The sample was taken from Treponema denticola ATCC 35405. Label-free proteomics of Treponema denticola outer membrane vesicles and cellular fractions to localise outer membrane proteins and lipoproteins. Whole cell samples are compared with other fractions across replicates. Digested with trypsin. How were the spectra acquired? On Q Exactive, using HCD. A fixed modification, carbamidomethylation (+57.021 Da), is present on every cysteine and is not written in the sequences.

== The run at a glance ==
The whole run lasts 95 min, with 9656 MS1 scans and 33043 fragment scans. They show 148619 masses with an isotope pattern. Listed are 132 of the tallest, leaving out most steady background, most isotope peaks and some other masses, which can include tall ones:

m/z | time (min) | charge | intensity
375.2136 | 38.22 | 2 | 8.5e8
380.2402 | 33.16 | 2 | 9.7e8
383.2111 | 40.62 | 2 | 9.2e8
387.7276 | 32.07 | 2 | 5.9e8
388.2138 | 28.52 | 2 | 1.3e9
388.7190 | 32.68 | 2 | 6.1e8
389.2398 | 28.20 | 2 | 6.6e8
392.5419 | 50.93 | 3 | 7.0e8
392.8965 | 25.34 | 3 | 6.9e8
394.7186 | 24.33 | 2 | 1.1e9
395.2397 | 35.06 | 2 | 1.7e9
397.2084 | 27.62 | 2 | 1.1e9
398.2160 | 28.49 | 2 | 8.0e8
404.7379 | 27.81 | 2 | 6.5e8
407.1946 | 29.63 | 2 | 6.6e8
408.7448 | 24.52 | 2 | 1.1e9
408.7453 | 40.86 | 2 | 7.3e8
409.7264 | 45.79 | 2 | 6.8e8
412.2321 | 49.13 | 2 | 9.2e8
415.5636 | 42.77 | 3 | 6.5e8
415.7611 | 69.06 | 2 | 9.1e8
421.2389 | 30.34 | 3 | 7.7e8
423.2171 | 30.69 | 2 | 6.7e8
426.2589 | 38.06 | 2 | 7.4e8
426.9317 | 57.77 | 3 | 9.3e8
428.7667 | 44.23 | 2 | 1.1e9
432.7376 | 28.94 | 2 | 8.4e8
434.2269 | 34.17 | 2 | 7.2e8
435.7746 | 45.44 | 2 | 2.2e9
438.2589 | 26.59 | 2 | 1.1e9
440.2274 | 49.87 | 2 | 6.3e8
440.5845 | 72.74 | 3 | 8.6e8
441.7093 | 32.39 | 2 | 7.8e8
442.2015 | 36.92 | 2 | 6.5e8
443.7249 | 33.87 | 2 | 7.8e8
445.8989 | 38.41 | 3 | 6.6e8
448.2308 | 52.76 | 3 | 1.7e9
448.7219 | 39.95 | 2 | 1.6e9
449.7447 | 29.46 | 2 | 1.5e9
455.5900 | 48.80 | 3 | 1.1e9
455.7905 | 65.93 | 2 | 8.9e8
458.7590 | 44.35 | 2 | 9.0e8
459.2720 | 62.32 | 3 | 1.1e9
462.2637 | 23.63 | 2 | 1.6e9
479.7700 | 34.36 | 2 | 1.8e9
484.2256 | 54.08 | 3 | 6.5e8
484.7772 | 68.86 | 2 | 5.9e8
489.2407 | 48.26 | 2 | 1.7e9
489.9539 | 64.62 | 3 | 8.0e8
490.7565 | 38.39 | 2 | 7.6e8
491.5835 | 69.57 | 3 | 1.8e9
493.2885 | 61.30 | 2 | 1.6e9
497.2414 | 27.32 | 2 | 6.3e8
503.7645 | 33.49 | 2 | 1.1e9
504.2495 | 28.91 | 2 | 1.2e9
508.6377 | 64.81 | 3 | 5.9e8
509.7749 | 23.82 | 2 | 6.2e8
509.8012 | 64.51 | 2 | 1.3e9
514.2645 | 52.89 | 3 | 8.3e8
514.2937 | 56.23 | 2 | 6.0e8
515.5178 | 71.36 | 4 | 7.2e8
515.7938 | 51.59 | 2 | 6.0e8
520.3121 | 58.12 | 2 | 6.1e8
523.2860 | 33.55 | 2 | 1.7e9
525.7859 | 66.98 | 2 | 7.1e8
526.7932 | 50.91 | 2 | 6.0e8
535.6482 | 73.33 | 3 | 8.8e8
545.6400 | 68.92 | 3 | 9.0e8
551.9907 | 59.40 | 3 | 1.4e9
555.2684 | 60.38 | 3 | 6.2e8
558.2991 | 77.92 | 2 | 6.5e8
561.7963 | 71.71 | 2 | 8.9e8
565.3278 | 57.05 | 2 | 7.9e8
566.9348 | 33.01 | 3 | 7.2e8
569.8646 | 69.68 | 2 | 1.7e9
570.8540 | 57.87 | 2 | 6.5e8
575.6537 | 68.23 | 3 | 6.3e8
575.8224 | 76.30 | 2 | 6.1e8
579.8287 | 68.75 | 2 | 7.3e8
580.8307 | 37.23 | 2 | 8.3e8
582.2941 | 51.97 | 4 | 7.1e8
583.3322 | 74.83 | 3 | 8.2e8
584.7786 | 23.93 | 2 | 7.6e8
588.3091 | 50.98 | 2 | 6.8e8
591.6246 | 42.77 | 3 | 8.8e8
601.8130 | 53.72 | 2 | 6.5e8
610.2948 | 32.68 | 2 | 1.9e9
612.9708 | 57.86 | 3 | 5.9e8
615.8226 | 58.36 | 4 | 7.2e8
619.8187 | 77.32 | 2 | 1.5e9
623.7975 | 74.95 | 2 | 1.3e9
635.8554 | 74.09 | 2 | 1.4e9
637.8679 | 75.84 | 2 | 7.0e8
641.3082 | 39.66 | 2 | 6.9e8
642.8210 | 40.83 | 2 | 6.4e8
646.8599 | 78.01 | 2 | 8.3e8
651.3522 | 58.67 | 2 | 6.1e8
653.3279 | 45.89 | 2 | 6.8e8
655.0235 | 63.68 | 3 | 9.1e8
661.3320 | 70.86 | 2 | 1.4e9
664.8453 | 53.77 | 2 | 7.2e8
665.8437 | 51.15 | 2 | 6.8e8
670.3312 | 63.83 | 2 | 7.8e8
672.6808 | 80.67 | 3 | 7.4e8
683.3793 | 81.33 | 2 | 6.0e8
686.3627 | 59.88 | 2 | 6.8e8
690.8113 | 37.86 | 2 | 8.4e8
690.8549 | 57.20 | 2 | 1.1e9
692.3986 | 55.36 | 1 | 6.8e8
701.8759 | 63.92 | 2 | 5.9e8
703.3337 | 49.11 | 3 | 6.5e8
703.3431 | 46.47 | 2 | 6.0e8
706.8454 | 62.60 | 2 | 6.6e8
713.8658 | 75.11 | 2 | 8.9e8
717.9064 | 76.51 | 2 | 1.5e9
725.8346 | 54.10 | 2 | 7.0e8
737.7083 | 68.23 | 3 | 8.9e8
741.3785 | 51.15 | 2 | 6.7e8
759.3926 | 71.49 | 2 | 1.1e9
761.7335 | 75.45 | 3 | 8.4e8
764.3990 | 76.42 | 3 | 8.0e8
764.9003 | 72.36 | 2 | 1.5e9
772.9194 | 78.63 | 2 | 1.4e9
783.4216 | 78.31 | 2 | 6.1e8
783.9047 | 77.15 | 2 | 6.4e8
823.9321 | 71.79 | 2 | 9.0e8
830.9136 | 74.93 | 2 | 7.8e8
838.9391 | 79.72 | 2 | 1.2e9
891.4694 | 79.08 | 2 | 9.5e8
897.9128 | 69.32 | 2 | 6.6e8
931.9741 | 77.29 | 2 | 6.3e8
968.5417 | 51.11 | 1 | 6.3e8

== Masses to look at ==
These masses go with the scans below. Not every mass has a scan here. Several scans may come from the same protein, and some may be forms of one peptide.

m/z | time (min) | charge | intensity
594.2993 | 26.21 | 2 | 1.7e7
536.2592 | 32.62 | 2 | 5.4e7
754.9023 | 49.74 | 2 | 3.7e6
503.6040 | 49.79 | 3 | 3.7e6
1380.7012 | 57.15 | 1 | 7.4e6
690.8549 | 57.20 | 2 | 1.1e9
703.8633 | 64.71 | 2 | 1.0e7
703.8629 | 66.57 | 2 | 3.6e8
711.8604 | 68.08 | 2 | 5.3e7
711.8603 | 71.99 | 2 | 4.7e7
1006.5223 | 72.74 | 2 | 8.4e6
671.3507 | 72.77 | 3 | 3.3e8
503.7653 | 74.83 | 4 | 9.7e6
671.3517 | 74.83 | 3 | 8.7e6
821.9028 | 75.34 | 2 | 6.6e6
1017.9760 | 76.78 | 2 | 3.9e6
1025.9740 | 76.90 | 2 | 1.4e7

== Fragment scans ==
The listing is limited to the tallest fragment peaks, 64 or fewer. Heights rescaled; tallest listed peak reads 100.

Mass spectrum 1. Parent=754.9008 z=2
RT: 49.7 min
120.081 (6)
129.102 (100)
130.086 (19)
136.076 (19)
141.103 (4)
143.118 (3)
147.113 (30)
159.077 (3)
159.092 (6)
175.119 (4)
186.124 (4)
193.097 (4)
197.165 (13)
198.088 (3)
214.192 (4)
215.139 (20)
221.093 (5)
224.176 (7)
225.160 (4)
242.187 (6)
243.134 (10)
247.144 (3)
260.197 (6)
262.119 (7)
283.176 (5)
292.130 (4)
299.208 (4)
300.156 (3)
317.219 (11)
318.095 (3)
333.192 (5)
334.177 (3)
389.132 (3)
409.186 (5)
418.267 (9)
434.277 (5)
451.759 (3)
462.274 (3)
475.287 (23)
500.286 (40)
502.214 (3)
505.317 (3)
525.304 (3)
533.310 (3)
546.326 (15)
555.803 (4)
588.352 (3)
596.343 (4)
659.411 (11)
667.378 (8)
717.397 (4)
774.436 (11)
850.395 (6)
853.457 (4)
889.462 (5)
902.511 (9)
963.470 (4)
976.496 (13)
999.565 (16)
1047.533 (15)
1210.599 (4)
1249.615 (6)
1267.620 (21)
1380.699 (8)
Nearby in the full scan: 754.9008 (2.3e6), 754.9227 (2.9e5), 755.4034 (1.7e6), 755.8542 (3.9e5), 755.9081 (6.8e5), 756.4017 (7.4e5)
Candidates, best first:
#1 KLGYASDDLAGTGLK | almost certain
Annotated peaks:
129.102  y1-H2O
147.113  y1
475.287  y5
1267.620  y13
130.086  y1-NH3
136.076  imm. Y
546.326  y6
1047.533  y11
976.496  y10
317.219  y3
774.436  y8
659.411  y7
418.267  y4
1380.699  y14
224.176  b2-H2O
1249.615  b13
850.395  b8
242.187  b2
260.197  y2
434.277  a4
889.462  y9
221.093  int. GY
193.097  int. GY-CO
225.160  b2-NH3
214.192  a2
299.208  b3
1210.599  y12
292.130  int. GYA
505.317  a5
300.156  int. DLA
533.310  b5
318.095  int. SDD
389.132  int. ASDD
159.077  int. AS
334.177  int. LGY
462.274  b4

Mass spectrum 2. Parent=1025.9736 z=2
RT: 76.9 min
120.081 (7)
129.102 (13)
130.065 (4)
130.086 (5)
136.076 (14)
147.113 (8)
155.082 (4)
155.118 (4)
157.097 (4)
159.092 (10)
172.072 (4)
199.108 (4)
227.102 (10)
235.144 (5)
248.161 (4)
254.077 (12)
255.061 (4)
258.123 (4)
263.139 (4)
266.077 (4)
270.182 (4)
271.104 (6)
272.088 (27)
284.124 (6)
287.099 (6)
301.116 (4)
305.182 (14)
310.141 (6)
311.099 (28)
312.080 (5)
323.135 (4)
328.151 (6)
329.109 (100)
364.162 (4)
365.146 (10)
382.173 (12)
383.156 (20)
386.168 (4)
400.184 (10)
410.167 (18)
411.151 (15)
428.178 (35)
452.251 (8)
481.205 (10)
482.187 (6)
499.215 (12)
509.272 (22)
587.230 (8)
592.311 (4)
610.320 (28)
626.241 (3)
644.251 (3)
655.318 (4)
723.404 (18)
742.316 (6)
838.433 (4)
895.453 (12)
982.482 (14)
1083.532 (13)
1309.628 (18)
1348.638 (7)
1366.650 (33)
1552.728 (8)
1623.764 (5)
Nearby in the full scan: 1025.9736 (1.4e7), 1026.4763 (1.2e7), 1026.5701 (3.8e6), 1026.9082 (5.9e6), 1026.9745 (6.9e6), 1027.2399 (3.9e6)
Candidates, best first:
#1 [Acetyl]-DNGVAWGPETSGDITGFGTK | about even
Annotated peaks:
329.109  b3
428.178  b4
1366.650  y14
311.099  b3-H2O
610.320  y6
272.088  b2
509.272  y5
410.167  b4-H2O
723.404  y7
1309.628  y13
411.151  b4-NH3
305.182  y3
982.482  y10
1083.532  y11
129.102  y1-H2O
499.215  b5
895.453  y9
254.077  b2-H2O
159.092  imm. W
227.102  int. PE
400.184  a4
481.205  b5-H2O
452.251  y4
1552.728  y15
147.113  y1
587.230  int. PETSGD
1348.638  y14-H2O
120.081  imm. F
482.187  b5-NH3
328.151  int. PET
310.141  int. PET-H2O
284.124  int. GPE
742.316  b7
1623.764  y16
130.086  y1-NH3
312.080  b3-NH3
199.108  int. PE-CO
155.082  int. GP
258.123  int. AW
255.061  b2-NH3
838.433  y8
248.161  y2
172.072  int. NG
655.318  y13^2
301.116  a3
592.311  y6-H2O
157.097  int. GV

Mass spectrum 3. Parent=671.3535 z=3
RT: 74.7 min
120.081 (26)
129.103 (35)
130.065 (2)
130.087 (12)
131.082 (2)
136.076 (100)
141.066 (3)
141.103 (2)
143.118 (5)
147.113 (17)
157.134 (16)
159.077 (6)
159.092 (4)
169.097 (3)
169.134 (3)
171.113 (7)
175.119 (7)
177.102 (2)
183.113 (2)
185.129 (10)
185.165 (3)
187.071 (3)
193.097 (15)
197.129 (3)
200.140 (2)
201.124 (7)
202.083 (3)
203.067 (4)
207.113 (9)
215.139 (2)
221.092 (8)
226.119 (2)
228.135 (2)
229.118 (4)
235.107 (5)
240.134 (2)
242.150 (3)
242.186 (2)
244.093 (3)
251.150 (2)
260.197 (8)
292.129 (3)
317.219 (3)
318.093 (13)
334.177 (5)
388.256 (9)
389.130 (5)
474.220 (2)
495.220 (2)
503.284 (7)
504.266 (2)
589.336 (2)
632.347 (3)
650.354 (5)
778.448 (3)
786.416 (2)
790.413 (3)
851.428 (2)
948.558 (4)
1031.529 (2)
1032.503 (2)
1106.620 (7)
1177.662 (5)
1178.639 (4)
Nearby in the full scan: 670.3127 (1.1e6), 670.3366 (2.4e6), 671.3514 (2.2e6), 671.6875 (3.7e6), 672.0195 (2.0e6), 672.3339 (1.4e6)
Candidates, best first:
#1 LGYASDDLAGTGLKFDAGLK | almost certain
Annotated peaks:
136.076  imm. Y
129.103  y1-H2O
120.081  imm. F
147.113  y1
157.134  int. LA-CO
193.097  int. GY-CO
318.093  int. SDD
130.087  y1-NH3
185.129  int. LA
207.113  int. YA-CO
388.256  y4
260.197  y2
221.092  int. GY
171.113  b2
201.124  int. DL-CO
1106.620  y11
503.284  y5
159.077  int. AS
143.118  a2
650.354  y6
1177.662  y12
235.107  int. YA
389.130  int. ASDD
334.177  b3
203.067  int. SD
229.118  int. DL
948.558  y9
778.448  y7
242.150  int. LAG
317.219  y3
187.071  int. DA
292.129  int. GYA
244.093  int. DAG
632.347  y6-H2O
141.066  int. AS-H2O
589.336  y12^2
242.186  y2-H2O
131.082  int. AS-CO

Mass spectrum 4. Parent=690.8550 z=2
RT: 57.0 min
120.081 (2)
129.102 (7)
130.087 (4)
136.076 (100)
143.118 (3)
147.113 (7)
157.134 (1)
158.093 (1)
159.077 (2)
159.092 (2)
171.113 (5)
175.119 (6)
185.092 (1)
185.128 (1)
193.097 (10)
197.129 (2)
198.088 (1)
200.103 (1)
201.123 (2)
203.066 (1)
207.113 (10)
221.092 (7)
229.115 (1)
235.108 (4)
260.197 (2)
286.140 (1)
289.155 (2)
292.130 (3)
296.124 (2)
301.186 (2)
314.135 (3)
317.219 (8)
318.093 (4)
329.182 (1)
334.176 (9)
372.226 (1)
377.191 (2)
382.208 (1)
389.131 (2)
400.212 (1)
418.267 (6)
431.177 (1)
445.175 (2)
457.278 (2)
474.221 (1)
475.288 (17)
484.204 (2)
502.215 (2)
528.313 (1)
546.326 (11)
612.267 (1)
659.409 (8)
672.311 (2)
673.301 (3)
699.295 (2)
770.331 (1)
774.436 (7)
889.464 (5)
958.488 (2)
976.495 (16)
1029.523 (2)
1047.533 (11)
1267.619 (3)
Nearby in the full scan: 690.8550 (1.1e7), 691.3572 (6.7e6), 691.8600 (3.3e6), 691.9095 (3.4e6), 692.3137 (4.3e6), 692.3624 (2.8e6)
Relative to scan 1, this peptide measures about 128.09 Da lighter. Shared peaks include scan 1's y5, y6, y7, y8, y9, y10, y11 and y13. Shifted by that mass: scan 1's b3 to 171.113 (b2 here), b4 to 334.176 (b3 here).
Candidates, best first:
#1 LGYASDDLAGTGLK | almost certain
Annotated peaks:
136.076  imm. Y
475.288  y5
976.495  y10
546.326  y6
1047.533  y11
193.097  int. GY-CO
207.113  int. YA-CO
334.176  b3
659.409  y7
317.219  y3
129.102  y1-H2O
221.092  int. GY
774.436  y8
147.113  y1
418.267  y4
171.113  b2
889.464  y9
318.093  int. SDD
235.108  int. YA
130.087  y1-NH3
292.130  int. GYA
1267.619  y13
143.118  a2
389.131  int. ASDD
1029.523  y11-H2O
159.077  int. AS
958.488  y10-H2O
457.278  y5-H2O
260.197  y2
329.182  int. GTGL
431.177  int. SDDL
185.128  int. LA
528.313  y6-H2O
203.066  int. SD
157.134  int. LA-CO

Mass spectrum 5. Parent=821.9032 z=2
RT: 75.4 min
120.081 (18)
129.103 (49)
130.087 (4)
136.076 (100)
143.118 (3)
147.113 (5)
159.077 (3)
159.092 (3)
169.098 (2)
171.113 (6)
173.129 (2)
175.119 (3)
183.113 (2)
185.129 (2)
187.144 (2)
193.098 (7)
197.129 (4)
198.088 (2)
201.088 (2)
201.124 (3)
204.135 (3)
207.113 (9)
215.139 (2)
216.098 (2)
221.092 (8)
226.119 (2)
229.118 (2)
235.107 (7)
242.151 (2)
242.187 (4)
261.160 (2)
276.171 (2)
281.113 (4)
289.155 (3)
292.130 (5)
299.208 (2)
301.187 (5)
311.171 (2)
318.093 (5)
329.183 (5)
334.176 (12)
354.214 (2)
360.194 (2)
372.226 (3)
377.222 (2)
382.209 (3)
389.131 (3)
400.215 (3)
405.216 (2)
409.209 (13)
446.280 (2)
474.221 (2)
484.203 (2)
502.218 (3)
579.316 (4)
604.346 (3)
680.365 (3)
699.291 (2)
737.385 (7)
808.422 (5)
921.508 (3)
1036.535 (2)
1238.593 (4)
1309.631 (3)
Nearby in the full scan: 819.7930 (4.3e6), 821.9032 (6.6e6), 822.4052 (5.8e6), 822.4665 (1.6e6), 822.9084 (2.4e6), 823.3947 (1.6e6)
Against scan 4, this peptide measures about 262.10 Da heavier. The peaks in common include that scan's b2 and b3. Moved by the same mass: scan 4's y1 to 409.209 (y3 here), y3 to 579.316 (y5 here), y4 to 680.365 (y6 here), y5 to 737.385 (y7 here), y6 to 808.422 (y8 here).
Candidates, best first:
#1 LGYASDDLAGTGLKFD | almost certain
Annotated peaks:
136.076  imm. Y
120.081  imm. F
409.209  y3
334.176  b3
207.113  int. YA-CO
221.092  int. GY
193.098  int. GY-CO
235.107  int. YA
737.385  y7
171.113  b2
292.130  int. GYA
329.183  int. GTGL
318.093  int. SDD
808.422  y8
1238.593  y12
242.187  int. LK
281.113  y2
579.316  y5
143.118  a2
389.131  int. ASDD
159.077  int. AS
201.124  int. DL-CO
1309.631  y13
921.508  y9
680.365  y6
185.129  int. LA
198.088  int. GTG-H2O
229.118  int. DL
377.222  a4
1036.535  y10
446.280  int. GLKF
276.171  int. KF
242.151  int. LAG
405.216  b4
299.208  int. GLK
216.098  int. GTG

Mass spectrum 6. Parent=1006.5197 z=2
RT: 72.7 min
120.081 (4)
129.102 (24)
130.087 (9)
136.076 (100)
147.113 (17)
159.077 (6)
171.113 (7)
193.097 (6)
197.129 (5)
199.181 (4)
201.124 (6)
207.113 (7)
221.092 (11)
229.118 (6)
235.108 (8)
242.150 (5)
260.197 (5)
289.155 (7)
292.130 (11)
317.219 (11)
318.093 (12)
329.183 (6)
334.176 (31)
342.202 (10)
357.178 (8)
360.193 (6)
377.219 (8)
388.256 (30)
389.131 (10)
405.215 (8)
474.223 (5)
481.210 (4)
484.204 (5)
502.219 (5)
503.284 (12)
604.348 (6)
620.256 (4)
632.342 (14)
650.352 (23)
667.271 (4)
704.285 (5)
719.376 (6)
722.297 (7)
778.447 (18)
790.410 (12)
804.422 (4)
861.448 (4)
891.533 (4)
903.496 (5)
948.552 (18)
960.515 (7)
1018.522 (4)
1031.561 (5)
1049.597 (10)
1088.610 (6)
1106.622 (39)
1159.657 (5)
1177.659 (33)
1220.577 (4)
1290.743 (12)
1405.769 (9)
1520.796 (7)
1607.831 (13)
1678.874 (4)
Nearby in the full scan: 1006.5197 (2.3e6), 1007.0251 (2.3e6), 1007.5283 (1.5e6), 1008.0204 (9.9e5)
The same neutral mass as scan 3, at another charge, but 2 min earlier. The peaks in common include scan 3's y3, y4, y5, y6, y7, y9, y11 and y12.
Candidates, best first:
#1 LGYASDDLAGTGLKFDAGLK | almost certain
Annotated peaks:
136.076  imm. Y
1106.622  y11
1177.659  y12
334.176  b3
388.256  y4
129.102  y1-H2O
650.352  y6
948.552  y9
778.447  y7
147.113  y1
632.342  y6-H2O
1607.831  y16
1290.743  y13
503.284  y5
318.093  int. SDD
292.130  int. GYA
317.219  y3
221.092  int. GY
389.131  int. ASDD
1049.597  y10
130.087  y1-NH3
1405.769  y14
357.178  int. DLAG
235.108  int. YA
377.219  a4
405.215  b4
171.113  b2
1520.796  y15
722.297  b7
207.113  int. YA-CO
193.097  int. GY-CO
201.124  int. DL-CO
159.077  int. AS
329.183  int. GTGL
229.118  int. DL
1088.610  y11-H2O
260.197  y2
704.285  b7-H2O
242.150  int. LAG
1159.657  y12-H2O
891.533  y8
120.081  imm. F
1678.874  y17
804.422  y16^2

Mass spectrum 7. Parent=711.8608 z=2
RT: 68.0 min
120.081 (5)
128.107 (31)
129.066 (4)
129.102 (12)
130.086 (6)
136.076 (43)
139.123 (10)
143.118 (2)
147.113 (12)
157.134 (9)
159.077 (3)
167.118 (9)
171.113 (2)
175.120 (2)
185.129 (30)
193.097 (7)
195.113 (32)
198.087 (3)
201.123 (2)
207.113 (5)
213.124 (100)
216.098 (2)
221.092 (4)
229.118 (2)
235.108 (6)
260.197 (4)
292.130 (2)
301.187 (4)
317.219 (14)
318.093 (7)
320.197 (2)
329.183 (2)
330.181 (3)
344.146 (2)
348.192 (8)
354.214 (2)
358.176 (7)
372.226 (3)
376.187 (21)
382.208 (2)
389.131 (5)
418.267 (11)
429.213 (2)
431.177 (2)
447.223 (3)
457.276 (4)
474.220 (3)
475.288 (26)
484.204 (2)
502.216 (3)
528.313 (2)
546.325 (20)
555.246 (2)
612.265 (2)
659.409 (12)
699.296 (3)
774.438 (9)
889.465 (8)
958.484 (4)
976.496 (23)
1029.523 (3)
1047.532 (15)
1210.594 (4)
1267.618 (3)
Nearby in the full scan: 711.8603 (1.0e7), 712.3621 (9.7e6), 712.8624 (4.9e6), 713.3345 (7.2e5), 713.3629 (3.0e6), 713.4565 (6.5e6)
Against scan 4, the neutral mass is about 42.01 Da heavier. Recurring here: that scan's y5, y6, y7, y8, y9, y10, y11 and y13. Moved by the same mass: scan 4's b2 to 213.124, b3 to 376.187.
Candidates, best first:
#1 [Acetyl]-LGYASDDLAGTGLK | more likely than not
Annotated peaks:
213.124  b2
136.076  imm. Y
195.113  b2-H2O
128.107  a1
185.129  a2
475.288  y5
976.496  y10
376.187  b3
546.325  y6
1047.532  y11
317.219  y3
129.102  y1-H2O
147.113  y1
659.409  y7
418.267  y4
774.438  y8
889.465  y9
348.192  a3
358.176  b3-H2O
318.093  int. SDD
193.097  int. GY-CO
130.086  y1-NH3
235.108  int. YA
207.113  int. YA-CO
389.131  int. ASDD
129.066  int. AG
221.092  int. GY
1210.594  y12
260.197  y2
457.276  y5-H2O
958.484  y10-H2O
1029.523  y11-H2O
159.077  int. AS
198.087  int. GTG-H2O
447.223  b4
1267.618  y13
201.123  int. DL-CO
143.118  int. GL-CO
429.213  b4-H2O
329.183  int. GTGL
344.146  int. DDL
528.313  y6-H2O
431.177  int. SDDL
229.118  int. DL
216.098  int. GTG
171.113  int. GL
292.130  int. GYA

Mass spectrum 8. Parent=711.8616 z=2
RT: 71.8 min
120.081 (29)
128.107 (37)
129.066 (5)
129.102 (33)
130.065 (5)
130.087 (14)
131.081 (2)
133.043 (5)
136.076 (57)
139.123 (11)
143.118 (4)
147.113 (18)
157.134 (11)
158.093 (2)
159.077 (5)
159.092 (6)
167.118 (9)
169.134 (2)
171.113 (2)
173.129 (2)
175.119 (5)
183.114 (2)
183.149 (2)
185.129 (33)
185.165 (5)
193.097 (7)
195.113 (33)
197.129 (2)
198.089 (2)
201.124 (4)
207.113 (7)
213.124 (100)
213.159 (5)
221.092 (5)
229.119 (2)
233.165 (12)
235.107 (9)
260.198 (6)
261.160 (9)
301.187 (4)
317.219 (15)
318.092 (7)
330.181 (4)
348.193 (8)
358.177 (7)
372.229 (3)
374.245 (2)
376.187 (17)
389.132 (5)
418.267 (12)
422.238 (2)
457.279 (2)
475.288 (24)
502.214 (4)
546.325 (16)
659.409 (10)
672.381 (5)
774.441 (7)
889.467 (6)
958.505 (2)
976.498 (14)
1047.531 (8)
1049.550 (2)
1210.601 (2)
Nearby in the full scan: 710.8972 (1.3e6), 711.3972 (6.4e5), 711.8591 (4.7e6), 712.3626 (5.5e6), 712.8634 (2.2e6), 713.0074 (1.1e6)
Compared with scan 4, the neutral mass is about 42.01 Da heavier. Recurring here: scan 4's y4, y5, y6, y7, y8, y9, y10 and y11. Shifted by that mass: that scan's b2 to 213.124, b3 to 376.187.
Candidates, best first:
#1 [Acetyl]-LGYASDDLAGTGLK | more likely than not
Annotated peaks:
213.124  b2
136.076  imm. Y
128.107  a1
195.113  b2-H2O
185.129  a2
129.102  y1-H2O
475.288  y5
147.113  y1
376.187  b3
546.325  y6
317.219  y3
976.498  y10
130.087  y1-NH3
418.267  y4
659.409  y7
235.107  int. YA
1047.531  y11
348.193  a3
774.441  y8
193.097  int. GY-CO
318.092  int. SDD
358.177  b3-H2O
207.113  int. YA-CO
260.198  y2
889.467  y9
389.132  int. ASDD
159.077  int. AS
129.066  int. AG
221.092  int. GY
143.118  int. GL-CO
201.124  int. DL-CO
229.119  int. DL
457.279  y5-H2O
171.113  int. GL
131.081  int. AS-CO
1210.601  y12

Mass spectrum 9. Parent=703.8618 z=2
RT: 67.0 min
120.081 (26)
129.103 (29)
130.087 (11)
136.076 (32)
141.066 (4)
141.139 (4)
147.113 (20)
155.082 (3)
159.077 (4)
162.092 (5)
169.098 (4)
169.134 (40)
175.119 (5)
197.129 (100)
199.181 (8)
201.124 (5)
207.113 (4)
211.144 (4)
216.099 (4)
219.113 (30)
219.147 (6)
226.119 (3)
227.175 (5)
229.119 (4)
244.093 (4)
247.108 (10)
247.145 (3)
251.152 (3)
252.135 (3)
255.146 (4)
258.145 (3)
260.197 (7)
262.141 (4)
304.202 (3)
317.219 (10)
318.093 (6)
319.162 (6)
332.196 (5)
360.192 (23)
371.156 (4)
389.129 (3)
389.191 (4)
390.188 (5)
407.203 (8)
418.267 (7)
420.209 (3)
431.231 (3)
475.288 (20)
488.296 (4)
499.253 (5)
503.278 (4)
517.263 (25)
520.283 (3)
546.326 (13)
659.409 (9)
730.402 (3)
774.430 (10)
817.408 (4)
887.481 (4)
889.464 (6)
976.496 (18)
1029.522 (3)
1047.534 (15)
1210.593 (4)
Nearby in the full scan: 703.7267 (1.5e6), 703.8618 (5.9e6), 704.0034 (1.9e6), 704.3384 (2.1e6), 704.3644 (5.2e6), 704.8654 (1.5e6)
Compared with scan 4, this peptide measures about 26.01 Da heavier. Recurring here: scan 4's y4, y5, y6, y7, y8, y9, y10 and y11. Moved by the same mass: that scan's b2 to 197.129, b3 to 360.192.
Candidates, best first:
#1 [Delta:H(2)C(2)]-LGYASDDLAGTGLK | highly likely
Annotated peaks:
197.129  b2
169.134  a2
136.076  imm. Y
129.103  y1-H2O
360.192  b3
147.113  y1
475.288  y5
976.496  y10
1047.534  y11
546.326  y6
130.087  y1-NH3
317.219  y3
774.430  y8
659.409  y7
260.197  y2
418.267  y4
318.093  int. SDD
889.464  y9
201.124  int. DL-CO
332.196  a3
141.066  int. AS-H2O
216.099  int. GTG
229.119  int. DL
1210.593  y12
159.077  int. AS
1029.522  y11-H2O
389.129  int. ASDD
431.231  b4

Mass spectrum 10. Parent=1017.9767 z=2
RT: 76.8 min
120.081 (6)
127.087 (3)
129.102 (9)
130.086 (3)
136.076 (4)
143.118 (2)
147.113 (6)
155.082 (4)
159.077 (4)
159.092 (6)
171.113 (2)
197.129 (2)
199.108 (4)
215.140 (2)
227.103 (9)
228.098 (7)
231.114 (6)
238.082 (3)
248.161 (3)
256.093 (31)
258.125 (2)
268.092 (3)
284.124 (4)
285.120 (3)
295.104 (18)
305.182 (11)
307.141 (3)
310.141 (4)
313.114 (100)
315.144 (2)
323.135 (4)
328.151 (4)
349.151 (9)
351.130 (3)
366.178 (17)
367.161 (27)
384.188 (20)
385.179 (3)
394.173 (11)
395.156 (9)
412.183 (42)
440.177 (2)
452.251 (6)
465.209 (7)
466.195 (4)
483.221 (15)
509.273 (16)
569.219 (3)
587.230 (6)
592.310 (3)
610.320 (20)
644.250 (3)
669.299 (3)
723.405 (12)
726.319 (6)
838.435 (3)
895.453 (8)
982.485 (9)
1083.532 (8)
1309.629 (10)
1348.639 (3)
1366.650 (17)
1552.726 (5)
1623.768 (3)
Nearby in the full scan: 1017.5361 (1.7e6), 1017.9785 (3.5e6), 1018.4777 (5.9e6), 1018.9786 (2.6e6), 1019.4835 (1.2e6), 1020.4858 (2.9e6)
Candidates, best first:
#1 [Delta:H(2)C(2)]-DNGVAWGPETSGDITGFGTK | more likely than not
Annotated peaks:
313.114  b3
412.183  b4
256.093  b2
384.188  a4
610.320  y6
295.104  b3-H2O
1366.650  y14
509.273  y5
483.221  b5
723.405  y7
394.173  b4-H2O
305.182  y3
1309.629  y13
227.103  int. PE
395.156  b4-NH3
129.102  y1-H2O
982.485  y10
895.453  y9
1083.532  y11
465.209  b5-H2O
228.098  a2
159.092  imm. W
147.113  y1
587.230  int. PETSGD
120.081  imm. F
452.251  y4
726.319  b7
1552.726  y15
466.195  b5-NH3
328.151  int. PET
199.108  int. PE-CO
284.124  int. GPE
310.141  int. PET-H2O
159.077  int. TG
155.082  int. GP
130.086  y1-NH3
238.082  b2-H2O
285.120  a3
1348.639  y14-H2O
669.299  b6
592.310  y6-H2O
838.435  y8
248.161  y2
1623.768  y16
127.087  int. GP-CO
197.129  int. IT-H2O
315.144  int. AWG
171.113  int. VA
143.118  int. VA-CO
215.140  int. IT
258.125  int. AW

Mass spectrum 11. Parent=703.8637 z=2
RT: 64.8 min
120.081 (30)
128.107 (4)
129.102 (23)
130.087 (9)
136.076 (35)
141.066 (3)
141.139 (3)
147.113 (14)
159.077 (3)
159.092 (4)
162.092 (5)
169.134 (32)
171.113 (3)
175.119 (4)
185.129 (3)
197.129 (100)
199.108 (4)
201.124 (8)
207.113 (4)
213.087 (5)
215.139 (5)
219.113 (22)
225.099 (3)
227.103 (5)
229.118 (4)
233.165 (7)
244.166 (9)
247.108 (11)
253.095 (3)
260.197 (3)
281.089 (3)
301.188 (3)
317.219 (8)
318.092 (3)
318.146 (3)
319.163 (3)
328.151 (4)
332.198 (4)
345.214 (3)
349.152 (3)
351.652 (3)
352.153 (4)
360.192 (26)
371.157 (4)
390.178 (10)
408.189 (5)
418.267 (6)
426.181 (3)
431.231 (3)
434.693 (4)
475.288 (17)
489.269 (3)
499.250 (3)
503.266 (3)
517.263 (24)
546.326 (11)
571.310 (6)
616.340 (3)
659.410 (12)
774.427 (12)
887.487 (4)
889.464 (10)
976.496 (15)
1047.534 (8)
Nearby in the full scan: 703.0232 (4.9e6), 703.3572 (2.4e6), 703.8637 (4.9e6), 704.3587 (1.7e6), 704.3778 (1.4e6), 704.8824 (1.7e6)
Same precursor as scan 9, but 2 min earlier. Shared peaks include that scan's y3, y4, y5, y6, y7, y9, y10 and y11.
Candidates, best first:
#1 [Delta:H(2)C(2)]-LGYASDDLAGTGLK | highly likely
Annotated peaks:
197.129  b2
136.076  imm. Y
169.134  a2
360.192  b3
129.102  y1-H2O
475.288  y5
976.496  y10
147.113  y1
659.410  y7
546.326  y6
889.464  y9
130.087  y1-NH3
317.219  y3
1047.534  y11
201.124  int. DL-CO
418.267  y4
332.198  a3
229.118  int. DL
159.077  int. AS
318.092  int. SDD
171.113  int. GL
141.066  int. AS-H2O
260.197  y2
431.231  b4
185.129  int. LA

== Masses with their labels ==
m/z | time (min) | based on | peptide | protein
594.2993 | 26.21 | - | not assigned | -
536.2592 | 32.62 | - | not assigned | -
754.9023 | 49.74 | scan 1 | KLGYASDDLAGTGLK | Major outer sheath protein (F7IWF6)
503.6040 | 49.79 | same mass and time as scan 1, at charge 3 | KLGYASDDLAGTGLK | Major outer sheath protein (F7IWF6)
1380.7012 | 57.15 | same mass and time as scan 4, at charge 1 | LGYASDDLAGTGLK | Major outer sheath protein (F7IWF6)
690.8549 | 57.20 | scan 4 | LGYASDDLAGTGLK | Major outer sheath protein (F7IWF6)
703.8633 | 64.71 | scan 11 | [Delta:H(2)C(2)]-LGYASDDLAGTGLK | Major outer sheath protein (F7IWF6)
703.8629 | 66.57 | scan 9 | [Delta:H(2)C(2)]-LGYASDDLAGTGLK | Major outer sheath protein (F7IWF6)
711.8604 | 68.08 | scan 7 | [Acetyl]-LGYASDDLAGTGLK (uncertain) | Major outer sheath protein (F7IWF6), if the peptide is right
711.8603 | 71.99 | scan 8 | [Acetyl]-LGYASDDLAGTGLK (uncertain) | Major outer sheath protein (F7IWF6), if the peptide is right
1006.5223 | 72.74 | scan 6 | LGYASDDLAGTGLKFDAGLK | Major outer sheath protein (F7IWF6)
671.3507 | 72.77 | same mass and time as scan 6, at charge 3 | LGYASDDLAGTGLKFDAGLK | Major outer sheath protein (F7IWF6)
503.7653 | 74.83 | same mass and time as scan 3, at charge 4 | LGYASDDLAGTGLKFDAGLK | Major outer sheath protein (F7IWF6)
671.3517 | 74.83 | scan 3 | LGYASDDLAGTGLKFDAGLK | Major outer sheath protein (F7IWF6)
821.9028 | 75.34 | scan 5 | LGYASDDLAGTGLKFD | Major outer sheath protein (F7IWF6)
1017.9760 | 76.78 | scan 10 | [Delta:H(2)C(2)]-DNGVAWGPETSGDITGFGTK (uncertain) | Major outer sheath protein (F7IWF6), if the peptide is right
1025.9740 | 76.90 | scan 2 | [Acetyl]-DNGVAWGPETSGDITGFGTK (only a guess) | Major outer sheath protein (F7IWF6), if the peptide is right

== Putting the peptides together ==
- Scans 1, 3, 4, 5, 6, 9 and 11: 4 peptides of Major outer sheath protein (TDE_0405, F7IWF6). These scans cover residues 170-190 of its 543 residues. Scans 2, 7, 8 and 10 may belong here too.